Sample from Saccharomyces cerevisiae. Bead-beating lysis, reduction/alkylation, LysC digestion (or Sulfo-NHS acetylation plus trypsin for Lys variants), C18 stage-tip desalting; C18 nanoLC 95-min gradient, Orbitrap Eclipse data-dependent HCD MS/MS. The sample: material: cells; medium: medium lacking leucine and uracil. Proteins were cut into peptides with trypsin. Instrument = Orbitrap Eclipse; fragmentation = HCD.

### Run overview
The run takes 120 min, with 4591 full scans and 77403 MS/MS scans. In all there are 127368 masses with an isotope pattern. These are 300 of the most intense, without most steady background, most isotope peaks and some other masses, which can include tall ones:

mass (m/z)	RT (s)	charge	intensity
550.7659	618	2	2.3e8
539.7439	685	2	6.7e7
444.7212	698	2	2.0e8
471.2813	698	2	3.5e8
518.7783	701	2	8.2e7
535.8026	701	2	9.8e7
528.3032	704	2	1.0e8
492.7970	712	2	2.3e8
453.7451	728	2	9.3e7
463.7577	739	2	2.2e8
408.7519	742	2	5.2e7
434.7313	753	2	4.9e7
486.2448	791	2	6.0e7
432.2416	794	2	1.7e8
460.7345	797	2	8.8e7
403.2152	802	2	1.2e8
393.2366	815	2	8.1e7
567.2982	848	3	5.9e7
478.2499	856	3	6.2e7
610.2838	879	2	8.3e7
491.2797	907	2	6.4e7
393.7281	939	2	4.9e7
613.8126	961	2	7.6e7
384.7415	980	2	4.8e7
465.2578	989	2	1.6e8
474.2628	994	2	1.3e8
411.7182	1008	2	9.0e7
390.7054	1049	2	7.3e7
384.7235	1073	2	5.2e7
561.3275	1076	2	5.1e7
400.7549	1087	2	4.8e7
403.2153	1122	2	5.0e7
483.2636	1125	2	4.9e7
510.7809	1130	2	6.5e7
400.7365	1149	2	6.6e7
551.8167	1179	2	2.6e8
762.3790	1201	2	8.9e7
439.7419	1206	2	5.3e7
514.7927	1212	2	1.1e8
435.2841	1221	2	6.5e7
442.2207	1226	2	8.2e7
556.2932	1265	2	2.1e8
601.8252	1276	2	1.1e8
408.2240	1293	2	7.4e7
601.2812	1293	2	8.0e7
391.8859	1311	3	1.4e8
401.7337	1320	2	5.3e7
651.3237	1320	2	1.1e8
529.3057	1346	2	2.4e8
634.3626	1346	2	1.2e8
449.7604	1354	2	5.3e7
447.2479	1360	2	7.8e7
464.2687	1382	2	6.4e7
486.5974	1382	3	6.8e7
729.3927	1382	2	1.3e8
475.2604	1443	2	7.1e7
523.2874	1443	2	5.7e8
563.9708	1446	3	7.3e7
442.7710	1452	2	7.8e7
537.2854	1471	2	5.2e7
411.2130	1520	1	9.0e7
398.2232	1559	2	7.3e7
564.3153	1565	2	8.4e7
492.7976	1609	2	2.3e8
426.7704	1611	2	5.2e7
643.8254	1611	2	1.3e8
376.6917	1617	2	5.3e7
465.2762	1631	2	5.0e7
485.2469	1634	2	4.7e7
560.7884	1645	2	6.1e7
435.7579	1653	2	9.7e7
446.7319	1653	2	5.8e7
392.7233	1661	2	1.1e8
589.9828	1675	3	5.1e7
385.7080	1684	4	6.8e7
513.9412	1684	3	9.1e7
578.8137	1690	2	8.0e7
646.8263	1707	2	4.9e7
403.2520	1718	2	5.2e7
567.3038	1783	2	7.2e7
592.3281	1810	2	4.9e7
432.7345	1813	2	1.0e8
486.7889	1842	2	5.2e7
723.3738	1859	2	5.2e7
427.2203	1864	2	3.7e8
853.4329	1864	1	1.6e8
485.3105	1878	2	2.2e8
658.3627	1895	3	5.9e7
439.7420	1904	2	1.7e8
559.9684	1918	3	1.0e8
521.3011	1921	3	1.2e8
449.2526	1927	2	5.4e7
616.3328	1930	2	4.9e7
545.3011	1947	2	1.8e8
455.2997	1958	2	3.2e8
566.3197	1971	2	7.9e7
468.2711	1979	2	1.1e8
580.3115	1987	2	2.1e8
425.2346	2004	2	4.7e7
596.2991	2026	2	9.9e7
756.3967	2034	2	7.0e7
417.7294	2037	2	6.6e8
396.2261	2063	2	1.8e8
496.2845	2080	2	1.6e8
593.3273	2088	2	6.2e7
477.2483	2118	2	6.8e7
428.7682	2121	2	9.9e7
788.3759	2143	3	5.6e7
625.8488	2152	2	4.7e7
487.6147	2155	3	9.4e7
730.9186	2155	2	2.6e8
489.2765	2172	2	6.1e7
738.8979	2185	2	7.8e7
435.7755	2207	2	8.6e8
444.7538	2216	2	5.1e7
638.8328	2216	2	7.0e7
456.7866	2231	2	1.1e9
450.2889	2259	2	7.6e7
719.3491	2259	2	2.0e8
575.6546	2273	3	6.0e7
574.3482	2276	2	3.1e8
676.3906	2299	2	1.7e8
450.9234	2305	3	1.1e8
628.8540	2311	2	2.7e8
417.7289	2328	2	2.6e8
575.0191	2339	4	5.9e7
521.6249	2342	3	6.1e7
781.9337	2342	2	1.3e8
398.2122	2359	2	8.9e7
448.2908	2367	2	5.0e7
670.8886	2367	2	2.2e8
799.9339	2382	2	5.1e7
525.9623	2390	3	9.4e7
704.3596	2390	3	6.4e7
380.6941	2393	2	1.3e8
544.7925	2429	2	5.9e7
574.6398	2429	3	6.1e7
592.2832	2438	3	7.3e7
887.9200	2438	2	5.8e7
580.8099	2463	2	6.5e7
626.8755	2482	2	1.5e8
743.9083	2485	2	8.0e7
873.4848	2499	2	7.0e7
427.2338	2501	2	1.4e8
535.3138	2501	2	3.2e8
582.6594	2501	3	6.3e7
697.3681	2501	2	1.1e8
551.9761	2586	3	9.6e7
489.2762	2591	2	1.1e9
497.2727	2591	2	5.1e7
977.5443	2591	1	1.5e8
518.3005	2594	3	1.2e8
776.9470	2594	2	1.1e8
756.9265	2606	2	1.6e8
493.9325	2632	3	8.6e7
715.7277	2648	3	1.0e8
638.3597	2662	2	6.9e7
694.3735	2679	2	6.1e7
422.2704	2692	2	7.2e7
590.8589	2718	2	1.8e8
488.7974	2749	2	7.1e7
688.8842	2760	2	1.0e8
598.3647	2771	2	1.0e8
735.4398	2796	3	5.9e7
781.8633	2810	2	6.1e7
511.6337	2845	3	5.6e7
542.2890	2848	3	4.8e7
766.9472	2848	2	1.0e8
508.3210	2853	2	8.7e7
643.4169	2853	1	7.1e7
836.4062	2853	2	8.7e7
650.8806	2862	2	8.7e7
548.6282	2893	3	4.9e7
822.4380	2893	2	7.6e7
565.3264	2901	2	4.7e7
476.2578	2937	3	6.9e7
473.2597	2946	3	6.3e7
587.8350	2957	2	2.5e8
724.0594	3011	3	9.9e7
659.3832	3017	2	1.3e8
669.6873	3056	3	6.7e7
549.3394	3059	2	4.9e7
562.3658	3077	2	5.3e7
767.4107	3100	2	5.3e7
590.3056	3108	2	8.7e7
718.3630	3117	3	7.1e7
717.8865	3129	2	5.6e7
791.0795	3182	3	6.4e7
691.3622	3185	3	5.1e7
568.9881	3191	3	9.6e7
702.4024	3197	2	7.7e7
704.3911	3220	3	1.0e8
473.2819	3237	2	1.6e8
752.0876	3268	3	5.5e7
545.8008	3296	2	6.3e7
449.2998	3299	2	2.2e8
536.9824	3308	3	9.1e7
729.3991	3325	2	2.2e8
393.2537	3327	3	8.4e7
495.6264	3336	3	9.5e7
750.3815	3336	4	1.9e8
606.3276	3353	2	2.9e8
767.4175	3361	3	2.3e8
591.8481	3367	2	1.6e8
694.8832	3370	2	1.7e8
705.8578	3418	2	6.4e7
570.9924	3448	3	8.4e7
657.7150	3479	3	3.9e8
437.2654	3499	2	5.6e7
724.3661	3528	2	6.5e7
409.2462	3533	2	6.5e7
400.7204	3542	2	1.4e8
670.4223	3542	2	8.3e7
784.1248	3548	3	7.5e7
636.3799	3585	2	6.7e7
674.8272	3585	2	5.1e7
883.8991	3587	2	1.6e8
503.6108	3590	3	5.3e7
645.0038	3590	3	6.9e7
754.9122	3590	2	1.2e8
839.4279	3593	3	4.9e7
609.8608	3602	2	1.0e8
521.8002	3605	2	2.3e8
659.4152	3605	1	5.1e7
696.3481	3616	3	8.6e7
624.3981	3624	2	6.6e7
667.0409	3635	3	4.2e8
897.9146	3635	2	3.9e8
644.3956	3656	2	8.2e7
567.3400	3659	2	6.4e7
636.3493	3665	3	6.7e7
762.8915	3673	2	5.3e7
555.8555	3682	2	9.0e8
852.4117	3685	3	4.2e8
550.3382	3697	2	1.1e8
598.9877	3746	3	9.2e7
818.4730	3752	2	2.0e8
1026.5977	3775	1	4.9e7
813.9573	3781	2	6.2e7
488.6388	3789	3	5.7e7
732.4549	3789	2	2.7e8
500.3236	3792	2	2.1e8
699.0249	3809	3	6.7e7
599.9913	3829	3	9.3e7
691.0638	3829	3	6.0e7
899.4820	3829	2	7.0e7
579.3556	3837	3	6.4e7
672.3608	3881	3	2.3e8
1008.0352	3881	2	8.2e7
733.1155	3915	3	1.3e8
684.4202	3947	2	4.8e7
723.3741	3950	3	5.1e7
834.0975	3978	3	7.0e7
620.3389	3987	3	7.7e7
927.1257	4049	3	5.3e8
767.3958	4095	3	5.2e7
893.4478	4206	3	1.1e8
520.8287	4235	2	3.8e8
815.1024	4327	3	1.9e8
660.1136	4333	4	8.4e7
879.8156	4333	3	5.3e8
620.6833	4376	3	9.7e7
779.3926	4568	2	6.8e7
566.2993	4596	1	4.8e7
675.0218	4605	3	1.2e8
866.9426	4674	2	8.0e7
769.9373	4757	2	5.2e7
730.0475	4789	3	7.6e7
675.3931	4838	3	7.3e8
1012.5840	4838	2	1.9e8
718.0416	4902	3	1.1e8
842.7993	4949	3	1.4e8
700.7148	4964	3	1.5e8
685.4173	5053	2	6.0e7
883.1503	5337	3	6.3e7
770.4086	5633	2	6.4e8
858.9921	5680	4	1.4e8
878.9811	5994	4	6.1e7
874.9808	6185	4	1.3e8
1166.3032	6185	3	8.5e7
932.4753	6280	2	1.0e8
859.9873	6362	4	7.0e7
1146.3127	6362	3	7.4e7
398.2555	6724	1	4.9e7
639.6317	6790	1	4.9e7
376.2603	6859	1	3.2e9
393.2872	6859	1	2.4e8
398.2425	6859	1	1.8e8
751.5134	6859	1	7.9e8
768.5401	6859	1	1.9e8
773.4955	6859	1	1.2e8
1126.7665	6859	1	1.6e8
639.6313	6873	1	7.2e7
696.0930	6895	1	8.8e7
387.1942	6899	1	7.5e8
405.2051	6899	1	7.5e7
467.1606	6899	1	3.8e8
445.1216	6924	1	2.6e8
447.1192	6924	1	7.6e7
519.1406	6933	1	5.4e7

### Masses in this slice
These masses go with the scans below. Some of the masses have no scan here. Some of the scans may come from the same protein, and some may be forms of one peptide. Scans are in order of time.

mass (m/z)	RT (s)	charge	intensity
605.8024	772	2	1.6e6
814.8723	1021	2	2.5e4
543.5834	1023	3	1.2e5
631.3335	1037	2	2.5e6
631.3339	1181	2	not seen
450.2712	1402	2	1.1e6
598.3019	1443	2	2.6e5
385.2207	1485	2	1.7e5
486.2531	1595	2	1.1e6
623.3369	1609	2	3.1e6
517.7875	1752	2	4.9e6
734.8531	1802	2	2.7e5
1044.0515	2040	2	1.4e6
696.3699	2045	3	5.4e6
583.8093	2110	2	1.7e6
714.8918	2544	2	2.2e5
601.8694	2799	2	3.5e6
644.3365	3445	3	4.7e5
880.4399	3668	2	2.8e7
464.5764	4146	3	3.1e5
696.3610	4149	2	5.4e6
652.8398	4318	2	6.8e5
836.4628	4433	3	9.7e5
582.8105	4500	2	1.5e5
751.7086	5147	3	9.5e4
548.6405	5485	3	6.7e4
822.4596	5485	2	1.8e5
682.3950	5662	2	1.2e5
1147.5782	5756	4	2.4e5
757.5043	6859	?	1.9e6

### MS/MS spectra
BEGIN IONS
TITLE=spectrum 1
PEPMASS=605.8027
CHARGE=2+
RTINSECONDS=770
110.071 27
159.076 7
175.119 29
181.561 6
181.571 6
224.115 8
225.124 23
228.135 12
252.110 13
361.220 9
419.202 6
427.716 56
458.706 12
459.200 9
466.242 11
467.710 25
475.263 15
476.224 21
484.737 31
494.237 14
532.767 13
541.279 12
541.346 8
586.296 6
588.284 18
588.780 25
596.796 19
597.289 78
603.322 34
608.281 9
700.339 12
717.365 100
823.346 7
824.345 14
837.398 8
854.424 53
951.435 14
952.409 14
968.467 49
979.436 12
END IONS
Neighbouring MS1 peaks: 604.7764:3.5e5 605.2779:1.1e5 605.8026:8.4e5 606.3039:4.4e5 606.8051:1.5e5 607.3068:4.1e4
What it could be: {"(ac)-SINHNQNSVR": 0.90}
From: Antiviral helicase SKI2 (SKI2, P35207)
Interpreted peaks:
| m/z | ion |
|---|---|
| 175.12 | y1 |
| 361.22 | y3 |
| 475.26 | y4 |
| 603.32 | y5 |
| 717.37 | y6 |
| 854.42 | y7 |
| 427.72 | y7 2+ |
| 968.47 | y8 |
| 484.74 | y8 2+ |
| 541.28 | y9 2+ |
| 494.24 | b4 |
| 608.28 | b5 |
| 586.30 | y5-NH3 |
| 700.34 | y6-NH3 |
| 837.40 | y7-NH3 |
| 419.20 | y7-NH3 2+ |
| 951.44 | y8-NH3 |
| 532.77 | y9-NH3 2+ |
| 225.12 | b2-H2O |
| 476.22 | b4-H2O |
| 466.24 | a4 |
| 596.80 | p-H2O 2+ |
| 597.29 | p-NH3 2+ |
| 224.12 | int. NH-CO |
| 228.14 | int. IN |
| 252.11 | int. NH |
| 110.07 | immonium H |

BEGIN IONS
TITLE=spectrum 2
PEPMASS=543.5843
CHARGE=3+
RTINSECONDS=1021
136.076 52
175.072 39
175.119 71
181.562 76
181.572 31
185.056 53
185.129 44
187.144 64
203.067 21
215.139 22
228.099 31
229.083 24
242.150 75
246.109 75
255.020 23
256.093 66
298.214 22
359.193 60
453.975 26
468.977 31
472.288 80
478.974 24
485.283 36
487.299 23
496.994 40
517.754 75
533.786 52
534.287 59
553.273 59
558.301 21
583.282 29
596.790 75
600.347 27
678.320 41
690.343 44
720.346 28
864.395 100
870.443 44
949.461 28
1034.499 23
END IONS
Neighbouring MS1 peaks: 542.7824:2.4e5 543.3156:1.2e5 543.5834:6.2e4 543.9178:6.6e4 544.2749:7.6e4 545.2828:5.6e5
What it could be: {"DSAYSAK(ac)GSHSSAYR": 0.99}
From: Kinesin-related protein SMY1 (SMY1, P32364)
Interpreted peaks:
| m/z | ion |
|---|---|
| 175.12 | y1 |
| 583.28 | y5 |
| 720.35 | y6 |
| 864.40 | y8 |
| 1034.50 | y9 |
| 517.75 | y9 2+ |
| 553.27 | y10 2+ |
| 596.79 | y11 2+ |
| 678.32 | y12 2+ |
| 203.07 | b2 |
| 185.06 | b2-H2O |
| 256.09 | b3-H2O |
| 175.07 | a2 |
| 246.11 | a3 |
| 242.15 | int. AK(ac) |
| 136.08 | immonium Y |

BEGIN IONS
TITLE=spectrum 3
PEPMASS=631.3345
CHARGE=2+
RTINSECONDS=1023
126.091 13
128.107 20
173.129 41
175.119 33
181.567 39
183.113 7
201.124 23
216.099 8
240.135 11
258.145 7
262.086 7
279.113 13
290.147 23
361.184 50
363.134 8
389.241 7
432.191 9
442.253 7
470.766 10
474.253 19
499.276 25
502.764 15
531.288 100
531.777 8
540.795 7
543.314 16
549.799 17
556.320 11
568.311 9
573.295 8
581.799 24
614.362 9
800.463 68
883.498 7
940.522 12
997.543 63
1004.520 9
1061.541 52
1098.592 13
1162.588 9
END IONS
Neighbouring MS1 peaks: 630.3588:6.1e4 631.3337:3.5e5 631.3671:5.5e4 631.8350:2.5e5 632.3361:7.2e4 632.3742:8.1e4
What it could be: {"VTGGM(ox)K(ac)VK(ac)ADR": 0.90}
From: Small ribosomal subunit protein uS11A (RPS14A, P06367) (or a close relative)
Interpreted peaks:
| m/z | ion |
|---|---|
| 175.12 | y1 |
| 290.15 | y2 |
| 361.18 | y3 |
| 531.29 | y4 |
| 800.46 | y6 |
| 474.25 | y7 2+ |
| 1004.52 | y8 |
| 502.76 | y8 2+ |
| 1061.54 | y9 |
| 1162.59 | y10 |
| 581.80 | y10 2+ |
| 201.12 | b2 |
| 258.15 | b3 |
| 883.50 | y7-CH4SO |
| 442.25 | y7-CH4SO 2+ |
| 940.52 | y8-CH4SO |
| 470.77 | y8-CH4SO 2+ |
| 997.54 | y9-CH4SO |
| 1098.59 | y10-CH4SO |
| 549.80 | y10-CH4SO 2+ |
| 183.11 | b2-H2O |
| 240.14 | b3-H2O |
| 568.31 | b6-CH4SO |
| 173.13 | a2 |
| 216.10 | int. TGG |
| 262.09 | int. GGM(ox) |
| 363.13 | int. TGGM(ox) |
| 432.19 | int. GGM(ox)K(ac) |
| 126.09 | immonium K(ac)-NH3 |

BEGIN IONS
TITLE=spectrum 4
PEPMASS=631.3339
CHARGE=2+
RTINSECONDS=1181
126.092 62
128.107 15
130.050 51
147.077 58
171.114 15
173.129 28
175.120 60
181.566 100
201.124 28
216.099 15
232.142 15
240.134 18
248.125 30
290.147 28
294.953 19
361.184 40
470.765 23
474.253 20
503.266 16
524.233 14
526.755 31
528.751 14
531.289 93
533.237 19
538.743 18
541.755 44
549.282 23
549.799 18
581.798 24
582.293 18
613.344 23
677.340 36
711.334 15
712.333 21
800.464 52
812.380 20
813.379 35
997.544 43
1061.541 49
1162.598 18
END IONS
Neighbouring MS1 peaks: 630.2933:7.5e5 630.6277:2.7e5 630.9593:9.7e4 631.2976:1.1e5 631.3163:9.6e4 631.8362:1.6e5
Same precursor as scan 3, but 3 min later. The peaks in common include scan 3's y2, y3, y4, y6, y7 2+, y9, y10 and y10 2+.
What it could be: {"VTGGM(ox)K(ac)VK(ac)ADR": 0.90}
From: Small ribosomal subunit protein uS11A (RPS14A, P06367) (or a close relative)
Interpreted peaks:
| m/z | ion |
|---|---|
| 175.12 | y1 |
| 290.15 | y2 |
| 361.18 | y3 |
| 531.29 | y4 |
| 800.46 | y6 |
| 474.25 | y7 2+ |
| 1061.54 | y9 |
| 1162.60 | y10 |
| 581.80 | y10 2+ |
| 201.12 | b2 |
| 997.54 | y9-CH4SO |
| 549.80 | y10-CH4SO 2+ |
| 240.13 | b3-H2O |
| 173.13 | a2 |
| 216.10 | int. TGG |
| 126.09 | immonium K(ac)-NH3 |

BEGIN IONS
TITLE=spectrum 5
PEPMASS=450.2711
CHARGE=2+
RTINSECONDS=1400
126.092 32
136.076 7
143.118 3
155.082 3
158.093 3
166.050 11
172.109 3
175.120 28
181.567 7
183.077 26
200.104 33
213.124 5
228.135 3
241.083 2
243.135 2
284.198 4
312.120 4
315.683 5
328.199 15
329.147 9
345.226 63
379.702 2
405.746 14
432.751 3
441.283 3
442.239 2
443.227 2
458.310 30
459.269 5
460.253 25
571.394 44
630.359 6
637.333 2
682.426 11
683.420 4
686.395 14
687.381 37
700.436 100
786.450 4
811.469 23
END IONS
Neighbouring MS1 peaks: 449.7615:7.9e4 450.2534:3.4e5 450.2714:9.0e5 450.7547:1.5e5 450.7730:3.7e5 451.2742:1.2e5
What it could be: {"AQELIK(ac)R": 0.99}
From: Antiviral helicase SKI2 (SKI2, P35207)
Interpreted peaks:
| m/z | ion |
|---|---|
| 175.12 | y1 |
| 345.23 | y2 |
| 458.31 | y3 |
| 571.39 | y4 |
| 700.44 | y5 |
| 200.10 | b2 |
| 329.15 | b3 |
| 158.09 | y1-NH3 |
| 328.20 | y2-NH3 |
| 441.28 | y3-NH3 |
| 682.43 | y5-H2O |
| 811.47 | y6-NH3 |
| 405.75 | y6-H2O 2+ |
| 183.08 | b2-NH3 |
| 312.12 | b3-NH3 |
| 172.11 | a2 |
| 243.14 | int. EL |
| 284.20 | int. IK(ac) |
| 126.09 | immonium K(ac)-NH3 |
| 143.12 | immonium K(ac) |

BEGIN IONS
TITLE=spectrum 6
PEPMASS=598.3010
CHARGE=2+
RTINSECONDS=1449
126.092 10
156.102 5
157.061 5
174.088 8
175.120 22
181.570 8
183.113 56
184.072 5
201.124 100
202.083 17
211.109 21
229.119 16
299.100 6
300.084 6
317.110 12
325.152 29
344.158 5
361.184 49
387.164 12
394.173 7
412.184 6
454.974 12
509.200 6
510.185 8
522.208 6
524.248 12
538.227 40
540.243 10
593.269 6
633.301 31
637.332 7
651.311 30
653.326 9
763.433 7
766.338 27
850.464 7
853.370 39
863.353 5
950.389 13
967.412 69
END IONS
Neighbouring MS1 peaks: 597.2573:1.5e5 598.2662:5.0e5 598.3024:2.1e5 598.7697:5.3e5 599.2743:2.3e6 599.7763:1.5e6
What it could be: {"GSNSSSSLLTSR": 0.90}
From: Sphingoid long chain base kinase 5 (LCB5, Q06147)
Interpreted peaks:
| m/z | ion |
|---|---|
| 175.12 | y1 |
| 763.43 | y7 |
| 850.46 | y8 |

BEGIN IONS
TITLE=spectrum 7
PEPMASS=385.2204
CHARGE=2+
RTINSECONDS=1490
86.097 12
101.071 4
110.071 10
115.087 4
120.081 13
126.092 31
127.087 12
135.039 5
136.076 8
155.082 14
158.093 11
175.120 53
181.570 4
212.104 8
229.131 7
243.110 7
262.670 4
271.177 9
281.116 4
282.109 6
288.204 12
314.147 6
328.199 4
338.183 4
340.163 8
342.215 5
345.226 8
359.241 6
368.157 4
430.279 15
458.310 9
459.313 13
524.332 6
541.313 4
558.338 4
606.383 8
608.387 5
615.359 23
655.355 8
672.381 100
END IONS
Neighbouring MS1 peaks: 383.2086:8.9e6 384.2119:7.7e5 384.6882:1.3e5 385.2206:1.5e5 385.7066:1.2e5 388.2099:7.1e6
What it could be: {"PGGQAALR": 0.99}
From: Small ribosomal subunit protein uS11A (RPS14A, P06367) (or a close relative)
Interpreted peaks:
| m/z | ion |
|---|---|
| 175.12 | y1 |
| 288.20 | y2 |
| 359.24 | y3 |
| 430.28 | y4 |
| 558.34 | y5 |
| 615.36 | y6 |
| 672.38 | y7 |
| 155.08 | b2 |
| 212.10 | b3 |
| 340.16 | b4 |
| 158.09 | y1-NH3 |
| 271.18 | y2-NH3 |
| 342.22 | y3-NH3 |
| 541.31 | y5-NH3 |
| 655.36 | y7-NH3 |
| 127.09 | a2 |
| 243.11 | int. GGQ |
| 314.15 | int. GGQA |
| 86.10 | immonium L/I |
| 101.07 | immonium Q |

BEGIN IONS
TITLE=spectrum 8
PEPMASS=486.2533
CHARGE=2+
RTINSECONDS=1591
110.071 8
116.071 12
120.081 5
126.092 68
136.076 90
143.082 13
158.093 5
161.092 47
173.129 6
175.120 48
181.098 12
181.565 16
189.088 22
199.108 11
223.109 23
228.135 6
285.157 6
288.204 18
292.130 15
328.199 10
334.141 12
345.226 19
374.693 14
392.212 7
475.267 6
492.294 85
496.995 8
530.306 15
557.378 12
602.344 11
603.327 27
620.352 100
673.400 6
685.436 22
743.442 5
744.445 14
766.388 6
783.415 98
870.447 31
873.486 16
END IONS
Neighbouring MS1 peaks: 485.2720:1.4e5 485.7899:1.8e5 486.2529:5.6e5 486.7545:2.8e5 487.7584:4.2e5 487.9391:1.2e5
What it could be: {"TSYQFK(ac)R": 0.99}
From: Antiviral helicase SKI2 (SKI2, P35207)
Interpreted peaks:
| m/z | ion |
|---|---|
| 175.12 | y1 |
| 345.23 | y2 |
| 492.29 | y3 |
| 620.35 | y4 |
| 783.42 | y5 |
| 392.21 | y5 2+ |
| 870.45 | y6 |
| 189.09 | b2 |
| 158.09 | y1-NH3 |
| 328.20 | y2-NH3 |
| 475.27 | y3-NH3 |
| 602.34 | y4-H2O |
| 603.33 | y4-NH3 |
| 766.39 | y5-NH3 |
| 334.14 | b3-H2O |
| 161.09 | a2 |
| 292.13 | int. YQ |
| 120.08 | immonium F |
| 126.09 | immonium K(ac)-NH3 |
| 136.08 | immonium Y |

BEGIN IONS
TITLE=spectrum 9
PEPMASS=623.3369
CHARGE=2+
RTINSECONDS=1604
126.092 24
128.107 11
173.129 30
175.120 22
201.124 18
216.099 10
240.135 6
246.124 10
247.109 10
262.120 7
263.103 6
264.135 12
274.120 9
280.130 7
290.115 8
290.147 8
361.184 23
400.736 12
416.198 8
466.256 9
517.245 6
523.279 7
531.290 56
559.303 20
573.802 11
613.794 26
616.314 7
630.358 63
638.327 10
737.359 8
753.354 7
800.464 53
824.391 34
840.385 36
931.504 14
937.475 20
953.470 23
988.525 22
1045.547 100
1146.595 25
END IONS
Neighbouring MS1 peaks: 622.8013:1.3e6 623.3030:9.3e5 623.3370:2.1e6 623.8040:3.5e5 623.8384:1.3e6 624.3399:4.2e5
Against scan 4, this peptide measures about 15.99 Da lighter. Recurring here: that scan's b2, y1, y2, y3, y4 and y6. Shifted by that mass, divided by the ion's charge: scan 4's y7 2+ to 466.26, y9 to 1045.55, y10 to 1146.60, y10 2+ to 573.80.
What it could be: {"VTGGMK(ac)VK(ac)ADR": 0.90}
From: Small ribosomal subunit protein uS11A (RPS14A, P06367) (or a close relative)
Interpreted peaks:
| m/z | ion |
|---|---|
| 175.12 | y1 |
| 290.15 | y2 |
| 361.18 | y3 |
| 531.29 | y4 |
| 630.36 | y5 |
| 800.46 | y6 |
| 400.74 | y6 2+ |
| 931.50 | y7 |
| 466.26 | y7 2+ |
| 988.53 | y8 |
| 1045.55 | y9 |
| 523.28 | y9 2+ |
| 1146.60 | y10 |
| 573.80 | y10 2+ |
| 201.12 | b2 |
| 616.31 | b6 |
| 240.14 | b3-H2O |
| 173.13 | a2 |
| 216.10 | int. TGG |
| 416.20 | int. GGMK(ac) |
| 126.09 | immonium K(ac)-NH3 |

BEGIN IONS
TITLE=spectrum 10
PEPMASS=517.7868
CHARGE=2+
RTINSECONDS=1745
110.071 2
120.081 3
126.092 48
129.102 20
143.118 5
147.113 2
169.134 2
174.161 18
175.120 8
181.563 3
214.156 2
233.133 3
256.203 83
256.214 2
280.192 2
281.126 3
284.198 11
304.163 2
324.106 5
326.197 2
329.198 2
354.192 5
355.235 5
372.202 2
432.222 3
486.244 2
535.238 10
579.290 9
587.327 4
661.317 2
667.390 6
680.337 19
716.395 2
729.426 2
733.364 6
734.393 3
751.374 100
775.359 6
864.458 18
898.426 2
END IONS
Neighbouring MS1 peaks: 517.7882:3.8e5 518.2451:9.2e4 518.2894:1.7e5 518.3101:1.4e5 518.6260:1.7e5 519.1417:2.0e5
What it could be: unidentified

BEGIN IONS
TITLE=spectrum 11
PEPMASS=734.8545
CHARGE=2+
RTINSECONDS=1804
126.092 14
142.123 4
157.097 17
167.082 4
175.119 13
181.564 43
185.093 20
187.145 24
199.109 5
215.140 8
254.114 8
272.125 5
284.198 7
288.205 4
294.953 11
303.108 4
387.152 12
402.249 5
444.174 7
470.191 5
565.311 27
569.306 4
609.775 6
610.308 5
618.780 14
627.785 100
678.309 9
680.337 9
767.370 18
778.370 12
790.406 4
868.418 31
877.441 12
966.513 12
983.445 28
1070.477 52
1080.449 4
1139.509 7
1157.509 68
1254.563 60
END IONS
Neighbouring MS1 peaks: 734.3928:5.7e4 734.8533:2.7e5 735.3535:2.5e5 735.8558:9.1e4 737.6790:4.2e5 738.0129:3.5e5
What it could be: {"ITPSSDTSDYNIR": 0.99}
From: Membrane-anchored lipid-binding protein SIP3 (SIP3, P38717)
Interpreted peaks:
| m/z | ion |
|---|---|
| 175.12 | y1 |
| 288.21 | y2 |
| 402.25 | y3 |
| 565.31 | y4 |
| 680.34 | y5 |
| 767.37 | y6 |
| 868.42 | y7 |
| 983.45 | y8 |
| 1070.48 | y9 |
| 1157.51 | y10 |
| 1254.56 | y11 |
| 627.79 | y11 2+ |
| 678.31 | y12 2+ |
| 215.14 | b2 |
| 1139.51 | y10-H2O |
| 618.78 | y11-H2O 2+ |
| 187.15 | a2 |
| 284.20 | a3 |
| 157.10 | int. PS-CO |
| 167.08 | int. PS-H2O |
| 185.09 | int. PS |
| 199.11 | int. TP |
| 254.11 | int. PSS-H2O |
| 272.13 | int. PSS |
| 387.15 | int. PSSD |

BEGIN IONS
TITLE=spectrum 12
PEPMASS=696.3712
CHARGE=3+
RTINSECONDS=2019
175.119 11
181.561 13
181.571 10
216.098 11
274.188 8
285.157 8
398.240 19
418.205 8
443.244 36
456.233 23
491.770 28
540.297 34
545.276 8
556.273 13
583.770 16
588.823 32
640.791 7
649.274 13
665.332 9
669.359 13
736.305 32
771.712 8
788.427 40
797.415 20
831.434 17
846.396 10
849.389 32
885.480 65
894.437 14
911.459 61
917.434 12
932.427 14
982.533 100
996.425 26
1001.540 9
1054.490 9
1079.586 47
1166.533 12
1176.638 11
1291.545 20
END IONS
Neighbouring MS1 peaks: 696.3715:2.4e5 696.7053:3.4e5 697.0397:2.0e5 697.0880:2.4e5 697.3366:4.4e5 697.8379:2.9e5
What it could be: {"APTASQLQNPPPPPSTTK(ac)GR": 0.90}
From: Sphingolipid long chain base-responsive protein PIL1 (PIL1, P53252)
Interpreted peaks:
| m/z | ion |
|---|---|
| 175.12 | y1 |
| 788.43 | y7 |
| 885.48 | y8 |
| 443.24 | y8 2+ |
| 982.53 | y9 |
| 491.77 | y9 2+ |
| 1079.59 | y10 |
| 540.30 | y10 2+ |
| 1176.64 | y11 |
| 588.82 | y11 2+ |
| 556.27 | b6 |
| 669.36 | b7 |
| 797.42 | b8 |
| 911.46 | b9 |
| 894.44 | b9-NH3 |
| 216.10 | int. SQ |

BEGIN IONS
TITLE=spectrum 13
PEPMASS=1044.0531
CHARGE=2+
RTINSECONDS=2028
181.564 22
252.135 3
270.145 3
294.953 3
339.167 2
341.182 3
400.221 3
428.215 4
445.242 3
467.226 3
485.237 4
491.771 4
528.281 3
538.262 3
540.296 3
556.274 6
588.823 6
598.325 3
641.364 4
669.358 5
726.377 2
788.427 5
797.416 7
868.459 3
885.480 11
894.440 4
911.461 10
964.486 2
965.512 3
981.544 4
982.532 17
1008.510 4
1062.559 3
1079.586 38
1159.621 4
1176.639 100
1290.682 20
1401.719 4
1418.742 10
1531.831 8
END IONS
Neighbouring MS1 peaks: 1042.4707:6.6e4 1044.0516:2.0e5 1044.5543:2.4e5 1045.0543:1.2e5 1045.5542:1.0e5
Same neutral mass as scan 12, at another charge and at about the same time. Shared peaks include scan 12's b9, y7, y8, y9, y10, y10 2+, y11 and y11 2+.
What it could be: {"APTASQLQNPPPPPSTTK(ac)GR": 0.99}
From: Sphingolipid long chain base-responsive protein PIL1 (PIL1, P53252)
Interpreted peaks:
| m/z | ion |
|---|---|
| 788.43 | y7 |
| 885.48 | y8 |
| 982.53 | y9 |
| 1079.59 | y10 |
| 540.30 | y10 2+ |
| 1176.64 | y11 |
| 588.82 | y11 2+ |
| 1290.68 | y12 |
| 1418.74 | y13 |
| 1531.83 | y14 |
| 270.15 | b3 |
| 341.18 | b4 |
| 428.22 | b5 |
| 556.27 | b6 |
| 669.36 | b7 |
| 797.42 | b8 |
| 911.46 | b9 |
| 1008.51 | b10 |
| 868.46 | y8-NH3 |
| 965.51 | y9-NH3 |
| 1062.56 | y10-NH3 |
| 1159.62 | y11-NH3 |
| 1401.72 | y13-NH3 |
| 252.14 | b3-H2O |
| 538.26 | b6-H2O |
| 894.44 | b9-NH3 |
| 400.22 | a5 |
| 528.28 | a6 |
| 641.36 | a7 |
| 485.24 | int. PTASQ |

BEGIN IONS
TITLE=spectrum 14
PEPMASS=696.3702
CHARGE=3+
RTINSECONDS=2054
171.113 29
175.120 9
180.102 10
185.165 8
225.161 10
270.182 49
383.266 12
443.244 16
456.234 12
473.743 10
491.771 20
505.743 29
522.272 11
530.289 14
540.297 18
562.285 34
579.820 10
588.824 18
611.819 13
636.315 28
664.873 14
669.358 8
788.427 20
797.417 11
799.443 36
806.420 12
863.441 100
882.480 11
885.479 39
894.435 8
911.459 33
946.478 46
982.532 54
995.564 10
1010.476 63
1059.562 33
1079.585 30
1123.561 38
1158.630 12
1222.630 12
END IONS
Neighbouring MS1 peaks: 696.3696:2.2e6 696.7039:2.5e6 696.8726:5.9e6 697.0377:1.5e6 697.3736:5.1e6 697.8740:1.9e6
Same neutral mass as scan 13, at another charge and at about the same time. The peaks in common include that scan's b8, b9, y7, y8, y9, y10, y10 2+ and y11 2+.
What it could be: {"APTASQLQNPPPPPSTTK(ac)GR": 0.90}
From: Sphingolipid long chain base-responsive protein PIL1 (PIL1, P53252)
Interpreted peaks:
| m/z | ion |
|---|---|
| 175.12 | y1 |
| 788.43 | y7 |
| 885.48 | y8 |
| 443.24 | y8 2+ |
| 982.53 | y9 |
| 491.77 | y9 2+ |
| 1079.59 | y10 |
| 540.30 | y10 2+ |
| 588.82 | y11 2+ |
| 669.36 | b7 |
| 797.42 | b8 |
| 911.46 | b9 |
| 1158.63 | y11-H2O |
| 579.82 | y11-H2O 2+ |
| 894.44 | b9-NH3 |

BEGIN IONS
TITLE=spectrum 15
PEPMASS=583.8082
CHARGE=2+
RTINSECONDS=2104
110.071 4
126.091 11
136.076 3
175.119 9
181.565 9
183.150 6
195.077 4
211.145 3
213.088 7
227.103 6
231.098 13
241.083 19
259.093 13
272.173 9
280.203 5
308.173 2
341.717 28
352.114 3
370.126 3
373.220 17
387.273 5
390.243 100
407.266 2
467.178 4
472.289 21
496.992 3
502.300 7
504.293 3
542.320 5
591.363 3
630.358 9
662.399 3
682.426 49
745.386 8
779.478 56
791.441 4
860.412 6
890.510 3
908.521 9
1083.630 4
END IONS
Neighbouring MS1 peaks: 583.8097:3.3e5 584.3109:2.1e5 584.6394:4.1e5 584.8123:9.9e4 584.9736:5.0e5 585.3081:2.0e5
What it could be: {"EEEPPIVTPR": 0.99}
From: Antiviral helicase SKI2 (SKI2, P35207)
Interpreted peaks:
| m/z | ion |
|---|---|
| 175.12 | y1 |
| 272.17 | y2 |
| 373.22 | y3 |
| 472.29 | y4 |
| 682.43 | y6 |
| 341.72 | y6 2+ |
| 779.48 | y7 |
| 390.24 | y7 2+ |
| 908.52 | y8 |
| 259.09 | b2 |
| 890.51 | y8-H2O |
| 241.08 | b2-H2O |
| 370.13 | b3-H2O |
| 467.18 | b4-H2O |
| 231.10 | a2 |
| 183.15 | int. PI-CO |
| 211.15 | int. PI |
| 227.10 | int. EP |
| 407.27 | int. PPIV |

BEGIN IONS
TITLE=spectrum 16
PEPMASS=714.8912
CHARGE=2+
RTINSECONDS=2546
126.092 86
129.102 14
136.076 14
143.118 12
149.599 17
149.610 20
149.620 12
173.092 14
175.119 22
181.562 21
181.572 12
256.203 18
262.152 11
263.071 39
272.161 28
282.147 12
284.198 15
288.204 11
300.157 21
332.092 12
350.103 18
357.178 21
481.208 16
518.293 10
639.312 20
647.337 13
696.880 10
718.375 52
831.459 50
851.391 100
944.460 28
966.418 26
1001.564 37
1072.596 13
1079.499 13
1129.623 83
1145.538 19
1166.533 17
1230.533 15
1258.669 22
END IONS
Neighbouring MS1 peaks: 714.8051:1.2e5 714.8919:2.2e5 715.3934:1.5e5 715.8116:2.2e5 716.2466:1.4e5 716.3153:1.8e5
What it could be: {"K(ac)EGAK(ac)LAETELR": 0.90}
From: Protein SGM1 (SGM1, P47166)
Interpreted peaks:
| m/z | ion |
|---|---|
| 175.12 | y1 |
| 288.20 | y2 |
| 518.29 | y4 |
| 647.34 | y5 |
| 718.38 | y6 |
| 831.46 | y7 |
| 1001.56 | y8 |
| 1072.60 | y9 |
| 1129.62 | y10 |
| 1258.67 | y11 |
| 300.16 | b2 |
| 357.18 | b3 |
| 282.15 | b2-H2O |
| 143.12 | a1 |
| 272.16 | a2 |
| 256.20 | int. K(ac)L-CO |
| 284.20 | int. K(ac)L |
| 126.09 | immonium K(ac)-NH3 |

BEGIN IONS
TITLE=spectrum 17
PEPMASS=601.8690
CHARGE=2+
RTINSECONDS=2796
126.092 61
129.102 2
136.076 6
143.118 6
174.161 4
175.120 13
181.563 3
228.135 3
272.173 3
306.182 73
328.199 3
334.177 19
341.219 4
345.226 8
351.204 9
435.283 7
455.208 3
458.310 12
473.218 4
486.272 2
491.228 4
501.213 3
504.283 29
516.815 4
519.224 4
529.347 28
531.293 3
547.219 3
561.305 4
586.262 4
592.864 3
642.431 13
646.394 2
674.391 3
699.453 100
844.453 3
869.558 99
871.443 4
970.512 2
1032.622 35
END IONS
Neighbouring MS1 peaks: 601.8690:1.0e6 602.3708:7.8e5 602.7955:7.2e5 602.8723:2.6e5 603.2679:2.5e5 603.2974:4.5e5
What it could be: none found

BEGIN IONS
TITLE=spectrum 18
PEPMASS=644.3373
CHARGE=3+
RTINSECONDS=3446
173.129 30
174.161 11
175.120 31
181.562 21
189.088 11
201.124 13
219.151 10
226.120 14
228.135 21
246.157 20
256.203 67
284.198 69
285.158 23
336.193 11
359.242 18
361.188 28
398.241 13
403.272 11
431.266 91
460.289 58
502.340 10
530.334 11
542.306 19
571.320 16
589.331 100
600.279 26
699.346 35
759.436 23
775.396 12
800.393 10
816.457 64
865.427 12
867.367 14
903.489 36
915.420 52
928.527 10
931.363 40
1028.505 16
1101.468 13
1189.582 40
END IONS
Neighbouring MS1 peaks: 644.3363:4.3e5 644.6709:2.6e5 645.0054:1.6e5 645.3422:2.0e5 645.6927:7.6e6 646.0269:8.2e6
What it could be: {"DTFVHVTDLSGK(ac)ETIAR": 0.99}
From: Small ribosomal subunit protein uS11A (RPS14A, P06367) (or a close relative)
Interpreted peaks:
| m/z | ion |
|---|---|
| 175.12 | y1 |
| 246.16 | y2 |
| 359.24 | y3 |
| 460.29 | y4 |
| 589.33 | y5 |
| 759.44 | y6 |
| 816.46 | y7 |
| 903.49 | y8 |
| 600.28 | b5 |
| 699.35 | b6 |
| 800.39 | b7 |
| 915.42 | b8 |
| 1028.51 | b9 |
| 571.32 | y5-H2O |
| 189.09 | a2 |
| 173.13 | int. VT-CO |
| 201.12 | int. VT |
| 228.14 | int. GK(ac) |

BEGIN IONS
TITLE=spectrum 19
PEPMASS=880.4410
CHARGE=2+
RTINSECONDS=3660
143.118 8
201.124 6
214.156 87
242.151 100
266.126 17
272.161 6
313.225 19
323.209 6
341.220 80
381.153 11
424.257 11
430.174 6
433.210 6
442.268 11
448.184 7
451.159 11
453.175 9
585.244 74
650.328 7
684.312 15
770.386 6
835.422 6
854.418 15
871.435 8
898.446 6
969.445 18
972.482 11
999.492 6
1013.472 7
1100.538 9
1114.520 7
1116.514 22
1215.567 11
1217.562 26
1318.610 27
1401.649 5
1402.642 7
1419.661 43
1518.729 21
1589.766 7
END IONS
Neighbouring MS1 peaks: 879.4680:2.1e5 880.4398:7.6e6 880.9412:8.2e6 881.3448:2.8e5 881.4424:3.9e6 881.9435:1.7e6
What it could be: unknown

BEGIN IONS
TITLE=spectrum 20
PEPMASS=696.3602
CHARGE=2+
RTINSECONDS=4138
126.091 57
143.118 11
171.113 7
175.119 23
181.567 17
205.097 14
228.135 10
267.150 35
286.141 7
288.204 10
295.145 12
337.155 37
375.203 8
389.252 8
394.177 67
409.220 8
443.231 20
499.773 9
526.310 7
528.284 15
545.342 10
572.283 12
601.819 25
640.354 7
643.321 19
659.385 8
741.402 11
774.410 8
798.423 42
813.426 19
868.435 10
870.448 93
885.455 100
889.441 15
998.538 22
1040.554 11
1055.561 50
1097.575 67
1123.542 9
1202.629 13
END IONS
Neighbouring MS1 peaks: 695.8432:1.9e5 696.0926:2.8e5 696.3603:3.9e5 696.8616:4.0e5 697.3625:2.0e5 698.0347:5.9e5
What it could be: {"(ac)-FFGKGGLAYSFR": 0.99}
From: Sphingolipid long chain base-responsive protein PIL1 (PIL1, P53252)
Interpreted peaks:
| m/z | ion |
|---|---|
| 175.12 | y1 |
| 409.22 | y3 |
| 572.28 | y4 |
| 643.32 | y5 |
| 813.43 | y7 |
| 870.45 | y8 |
| 998.54 | y9 |
| 499.77 | y9 2+ |
| 1055.56 | y10 |
| 528.28 | y10 2+ |
| 1202.63 | y11 |
| 601.82 | y11 2+ |
| 337.16 | b2 |
| 394.18 | b3 |
| 375.20 | b7 2+ |
| 143.12 | int. GL-CO |
| 171.11 | int. GL |
| 205.10 | int. FG |
| 228.14 | int. GGL |

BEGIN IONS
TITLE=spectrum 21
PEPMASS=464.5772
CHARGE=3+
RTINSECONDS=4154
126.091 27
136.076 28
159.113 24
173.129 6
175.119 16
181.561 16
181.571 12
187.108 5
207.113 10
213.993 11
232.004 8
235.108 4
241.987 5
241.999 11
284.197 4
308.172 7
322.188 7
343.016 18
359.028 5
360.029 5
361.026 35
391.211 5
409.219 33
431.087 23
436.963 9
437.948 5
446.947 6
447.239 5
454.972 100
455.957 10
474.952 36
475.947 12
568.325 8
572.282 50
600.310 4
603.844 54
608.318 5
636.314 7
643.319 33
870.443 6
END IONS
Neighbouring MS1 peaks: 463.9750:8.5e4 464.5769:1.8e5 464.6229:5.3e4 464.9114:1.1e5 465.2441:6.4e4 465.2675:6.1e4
Same neutral mass as scan 20, in a different charge state and at about the same time. A modification may sit on another residue here, which would move the fragments between the two sites. Recurring here: that scan's y1, y3, y4, y5 and y8.
What it could be: {"FFGK(ac)GGLAYSFR": 0.95}
From: Sphingolipid long chain base-responsive protein PIL1 (PIL1, P53252)
Interpreted peaks:
| m/z | ion |
|---|---|
| 175.12 | y1 |
| 322.19 | y2 |
| 409.22 | y3 |
| 572.28 | y4 |
| 643.32 | y5 |
| 870.44 | y8 |
| 636.31 | b6 |
| 391.21 | y3-H2O |
| 608.32 | a6 |
| 126.09 | immonium K(ac)-NH3 |
| 136.08 | immonium Y |

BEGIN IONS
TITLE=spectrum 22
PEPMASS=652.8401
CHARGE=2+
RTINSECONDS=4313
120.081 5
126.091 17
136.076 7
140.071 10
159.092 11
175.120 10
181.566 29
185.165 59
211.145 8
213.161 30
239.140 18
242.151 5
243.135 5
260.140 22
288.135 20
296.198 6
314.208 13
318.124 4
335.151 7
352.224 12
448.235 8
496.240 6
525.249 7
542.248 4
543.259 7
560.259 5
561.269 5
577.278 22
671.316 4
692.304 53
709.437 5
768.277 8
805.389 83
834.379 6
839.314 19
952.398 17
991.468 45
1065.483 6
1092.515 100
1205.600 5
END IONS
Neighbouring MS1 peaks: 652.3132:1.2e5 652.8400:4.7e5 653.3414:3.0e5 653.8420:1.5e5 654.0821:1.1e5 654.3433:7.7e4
What it could be: {"VITWLDEIC(cam)R": 0.99}
From: Antiviral helicase SKI2 (SKI2, P35207)
Interpreted peaks:
| m/z | ion |
|---|---|
| 175.12 | y1 |
| 335.15 | y2 |
| 448.24 | y3 |
| 577.28 | y4 |
| 692.30 | y5 |
| 805.39 | y6 |
| 991.47 | y7 |
| 496.24 | y7 2+ |
| 1092.52 | y8 |
| 1205.60 | y9 |
| 213.16 | b2 |
| 314.21 | b3 |
| 318.12 | y2-NH3 |
| 296.20 | b3-H2O |
| 185.17 | a2 |
| 243.14 | int. EI |
| 260.14 | int. TW-CO |
| 288.14 | int. TW |
| 159.09 | immonium W |

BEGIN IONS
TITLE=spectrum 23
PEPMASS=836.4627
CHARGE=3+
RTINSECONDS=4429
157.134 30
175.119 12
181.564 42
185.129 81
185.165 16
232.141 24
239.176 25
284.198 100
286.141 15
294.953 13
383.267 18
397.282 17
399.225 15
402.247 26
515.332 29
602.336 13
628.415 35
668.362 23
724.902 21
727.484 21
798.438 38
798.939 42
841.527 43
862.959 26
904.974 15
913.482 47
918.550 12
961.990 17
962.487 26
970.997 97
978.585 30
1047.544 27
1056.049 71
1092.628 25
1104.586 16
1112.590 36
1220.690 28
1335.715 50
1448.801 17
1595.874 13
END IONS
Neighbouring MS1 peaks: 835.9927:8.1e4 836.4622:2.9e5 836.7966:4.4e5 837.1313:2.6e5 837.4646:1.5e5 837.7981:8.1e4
What it could be: {"LAVLK(ac)DTEFIDQNHNVLLK(ac)GR": 0.90}
From: Antiviral helicase SKI2 (SKI2, P35207)
Interpreted peaks:
| m/z | ion |
|---|---|
| 175.12 | y1 |
| 232.14 | y2 |
| 402.25 | y3 |
| 515.33 | y4 |
| 628.42 | y5 |
| 727.48 | y6 |
| 841.53 | y7 |
| 978.59 | y8 |
| 1092.63 | y9 |
| 1220.69 | y10 |
| 1335.72 | y11 |
| 668.36 | y11 2+ |
| 1448.80 | y12 |
| 724.90 | y12 2+ |
| 1595.87 | y13 |
| 798.44 | y13 2+ |
| 862.96 | y14 2+ |
| 913.48 | y15 2+ |
| 971.00 | y16 2+ |
| 1056.05 | y17 2+ |
| 1112.59 | y18 2+ |
| 185.13 | b2 |
| 284.20 | b3 |
| 397.28 | b4 |
| 602.34 | y10-NH3 2+ |
| 904.97 | y15-NH3 2+ |
| 961.99 | y16-H2O 2+ |
| 962.49 | y16-NH3 2+ |
| 1047.54 | y17-NH3 2+ |
| 157.13 | a2 |
| 286.14 | int. K(ac)D |
| 383.27 | int. VLK(ac) |
| 399.23 | int. LK(ac)D |
| 798.94 | y13 2+ 13C |

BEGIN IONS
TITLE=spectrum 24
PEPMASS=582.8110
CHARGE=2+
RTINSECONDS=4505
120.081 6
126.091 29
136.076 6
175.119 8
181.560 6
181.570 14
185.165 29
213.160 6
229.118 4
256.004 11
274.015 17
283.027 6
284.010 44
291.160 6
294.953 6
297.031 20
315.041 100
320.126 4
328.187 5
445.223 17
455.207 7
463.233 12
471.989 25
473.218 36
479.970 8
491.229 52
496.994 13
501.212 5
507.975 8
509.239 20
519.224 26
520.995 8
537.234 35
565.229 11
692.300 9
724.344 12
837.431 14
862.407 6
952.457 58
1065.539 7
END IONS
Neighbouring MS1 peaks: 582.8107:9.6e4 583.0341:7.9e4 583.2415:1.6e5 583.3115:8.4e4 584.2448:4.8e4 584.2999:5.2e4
What it could be: {"VIDLC(cam)EFIR": 0.99}
From: Mitochondrial intermediate peptidase (OCT1, P35999)
Interpreted peaks:
| m/z | ion |
|---|---|
| 175.12 | y1 |
| 724.34 | y5 |
| 837.43 | y6 |
| 952.46 | y7 |
| 1065.54 | y8 |
| 213.16 | b2 |
| 328.19 | b3 |
| 185.17 | a2 |
| 120.08 | immonium F |

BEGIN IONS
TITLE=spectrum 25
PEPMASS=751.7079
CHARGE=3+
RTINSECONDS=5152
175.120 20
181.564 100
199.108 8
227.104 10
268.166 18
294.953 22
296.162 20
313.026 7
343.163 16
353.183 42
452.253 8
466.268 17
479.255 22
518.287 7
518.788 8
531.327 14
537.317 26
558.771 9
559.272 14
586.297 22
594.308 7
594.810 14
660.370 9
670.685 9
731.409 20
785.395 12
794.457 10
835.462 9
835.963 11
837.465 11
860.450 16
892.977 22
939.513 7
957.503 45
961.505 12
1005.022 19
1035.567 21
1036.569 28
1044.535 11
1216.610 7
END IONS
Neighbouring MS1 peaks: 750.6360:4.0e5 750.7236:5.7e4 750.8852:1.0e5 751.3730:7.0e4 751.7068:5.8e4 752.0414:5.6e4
What it could be: {"GLSFK(ac)EIMEMSPEAEGTVVR via the M+1 peak": 0.90}
From: Antiviral helicase SKI2 (SKI2, P35207)
Interpreted peaks:
| m/z | ion |
|---|---|
| 175.12 | y1 |
| 531.33 | y5 |
| 660.37 | y6 |
| 731.41 | y7 |
| 860.45 | y8 |
| 957.50 | y9 |
| 479.26 | y9 2+ |
| 1044.54 | y10 |

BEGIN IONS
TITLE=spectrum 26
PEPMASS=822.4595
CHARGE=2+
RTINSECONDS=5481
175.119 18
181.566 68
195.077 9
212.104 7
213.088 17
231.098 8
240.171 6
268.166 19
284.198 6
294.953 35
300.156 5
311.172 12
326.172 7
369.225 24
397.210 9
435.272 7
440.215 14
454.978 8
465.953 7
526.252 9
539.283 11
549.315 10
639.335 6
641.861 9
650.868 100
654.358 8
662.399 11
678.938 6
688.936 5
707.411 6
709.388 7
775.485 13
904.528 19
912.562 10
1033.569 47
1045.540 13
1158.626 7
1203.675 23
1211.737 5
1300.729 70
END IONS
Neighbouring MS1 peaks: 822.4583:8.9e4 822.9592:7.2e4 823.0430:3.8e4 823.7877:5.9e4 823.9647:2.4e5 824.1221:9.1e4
What it could be: {"ETLPK(ac)EEILNFIR": 0.99}
From: Origin recognition complex subunit 3 (ORC3, P54790)
Interpreted peaks:
| m/z | ion |
|---|---|
| 175.12 | y1 |
| 435.27 | y3 |
| 549.32 | y4 |
| 662.40 | y5 |
| 775.49 | y6 |
| 904.53 | y7 |
| 1033.57 | y8 |
| 1203.68 | y9 |
| 1300.73 | y10 |
| 650.87 | y10 2+ |
| 707.41 | y11 2+ |
| 231.10 | b2 |
| 641.86 | y10-H2O 2+ |
| 213.09 | b2-H2O |
| 326.17 | b3-H2O |
| 240.17 | int. PK(ac)-CO |
| 268.17 | int. PK(ac) |
| 300.16 | int. K(ac)E |
| 397.21 | int. PK(ac)E |
| 526.25 | int. PK(ac)EE |
| 639.34 | int. PK(ac)EEI |

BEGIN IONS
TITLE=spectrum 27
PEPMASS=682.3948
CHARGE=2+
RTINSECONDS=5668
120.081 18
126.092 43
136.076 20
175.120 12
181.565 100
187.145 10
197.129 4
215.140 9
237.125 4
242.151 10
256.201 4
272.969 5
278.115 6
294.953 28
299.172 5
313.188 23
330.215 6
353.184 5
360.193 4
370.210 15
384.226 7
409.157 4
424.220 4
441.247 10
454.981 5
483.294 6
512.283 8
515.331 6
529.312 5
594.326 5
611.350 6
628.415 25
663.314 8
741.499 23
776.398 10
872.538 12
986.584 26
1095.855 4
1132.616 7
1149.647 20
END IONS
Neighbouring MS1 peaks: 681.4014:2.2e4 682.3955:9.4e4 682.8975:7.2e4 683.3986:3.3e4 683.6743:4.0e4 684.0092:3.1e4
What it could be: {"LTYNMILNLLR": 0.99}
From: Antiviral helicase SKI2 (SKI2, P35207)
Interpreted peaks:
| m/z | ion |
|---|---|
| 175.12 | y1 |
| 515.33 | y4 |
| 628.42 | y5 |
| 741.50 | y6 |
| 872.54 | y7 |
| 986.58 | y8 |
| 1149.65 | y9 |
| 215.14 | b2 |
| 1132.62 | y9-NH3 |
| 197.13 | b2-H2O |
| 360.19 | b3-H2O |
| 187.15 | a2 |
| 409.16 | int. YNM |
| 136.08 | immonium Y |

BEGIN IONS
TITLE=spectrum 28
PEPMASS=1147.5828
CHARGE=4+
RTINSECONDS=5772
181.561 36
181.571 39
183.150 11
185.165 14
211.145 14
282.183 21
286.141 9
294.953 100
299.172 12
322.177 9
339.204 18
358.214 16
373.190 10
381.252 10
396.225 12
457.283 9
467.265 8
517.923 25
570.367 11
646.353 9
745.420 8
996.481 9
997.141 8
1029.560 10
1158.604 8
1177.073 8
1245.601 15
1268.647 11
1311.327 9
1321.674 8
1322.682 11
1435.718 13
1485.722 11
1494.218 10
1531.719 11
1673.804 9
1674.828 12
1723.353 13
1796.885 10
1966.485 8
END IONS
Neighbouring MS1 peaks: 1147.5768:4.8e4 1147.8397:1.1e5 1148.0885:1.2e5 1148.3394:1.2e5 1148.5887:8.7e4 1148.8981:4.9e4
What it could be: unassigned

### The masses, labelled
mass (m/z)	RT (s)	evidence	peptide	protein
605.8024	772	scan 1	(ac)-SINHNQNSVR	SKI2
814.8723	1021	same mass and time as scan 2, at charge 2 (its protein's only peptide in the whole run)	DSAYSAK(ac)GSHSSAYR	SMY1 (rests on one peptide)
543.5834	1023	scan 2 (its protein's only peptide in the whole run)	DSAYSAK(ac)GSHSSAYR	SMY1 (rests on one peptide)
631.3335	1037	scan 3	VTGGM(ox)K(ac)VK(ac)ADR	RPS14A (or a close relative)
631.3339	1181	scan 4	VTGGM(ox)K(ac)VK(ac)ADR	RPS14A (or a close relative)
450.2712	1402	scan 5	AQELIK(ac)R	SKI2
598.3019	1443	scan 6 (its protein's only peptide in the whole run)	GSNSSSSLLTSR	LCB5 (rests on one peptide)
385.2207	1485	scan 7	PGGQAALR	RPS14A (or a close relative)
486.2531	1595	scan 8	TSYQFK(ac)R	SKI2
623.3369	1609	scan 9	VTGGMK(ac)VK(ac)ADR	RPS14A (or a close relative)
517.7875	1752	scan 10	unassigned	-
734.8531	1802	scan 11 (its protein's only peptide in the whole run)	ITPSSDTSDYNIR	SIP3 (rests on one peptide)
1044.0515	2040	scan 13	APTASQLQNPPPPPSTTK(ac)GR	PIL1
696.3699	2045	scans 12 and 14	APTASQLQNPPPPPSTTK(ac)GR	PIL1
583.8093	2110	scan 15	EEEPPIVTPR	SKI2
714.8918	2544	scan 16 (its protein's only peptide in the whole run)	K(ac)EGAK(ac)LAETELR	SGM1 (rests on one peptide)
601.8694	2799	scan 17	unassigned	-
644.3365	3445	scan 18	DTFVHVTDLSGK(ac)ETIAR	RPS14A (or a close relative)
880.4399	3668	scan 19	unassigned	-
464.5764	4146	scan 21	FFGK(ac)GGLAYSFR	PIL1
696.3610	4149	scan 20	(ac)-FFGKGGLAYSFR	PIL1
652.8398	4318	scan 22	VITWLDEIC(cam)R	SKI2
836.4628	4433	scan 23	LAVLK(ac)DTEFIDQNHNVLLK(ac)GR	SKI2
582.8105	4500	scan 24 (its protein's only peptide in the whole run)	VIDLC(cam)EFIR	OCT1 (rests on one peptide)
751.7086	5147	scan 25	GLSFK(ac)EIMEMSPEAEGTVVR via the M+1 peak	SKI2
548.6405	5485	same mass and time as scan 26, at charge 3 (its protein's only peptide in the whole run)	ETLPK(ac)EEILNFIR	ORC3 (rests on one peptide)
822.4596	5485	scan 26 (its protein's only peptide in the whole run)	ETLPK(ac)EEILNFIR	ORC3 (rests on one peptide)
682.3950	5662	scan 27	LTYNMILNLLR	SKI2
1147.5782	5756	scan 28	unassigned	-
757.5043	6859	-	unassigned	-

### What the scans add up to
- Scans 1, 5, 8, 15, 22, 23, 25 and 27: 8 peptides of Antiviral helicase SKI2 (SKI2, P35207). These scans cover residues 101-107, 140-149, 806-816, 1096-1116, 1161-1170, 1221-1250 and 1271-1277 of its 1287 residues.
- Scans 3, 4, 7, 9 and 18: 3 peptides of Small ribosomal subunit protein uS11A (RPS14A, P06367). These scans cover residues 25-52 and 96-103 of its 137 residues. Each could also come from a close relative.
- Scans 12, 13, 14, 20 and 21: 2 peptides of Sphingolipid long chain base-responsive protein PIL1 (PIL1, P53252). These scans cover residues 12-43 of its 339 residues.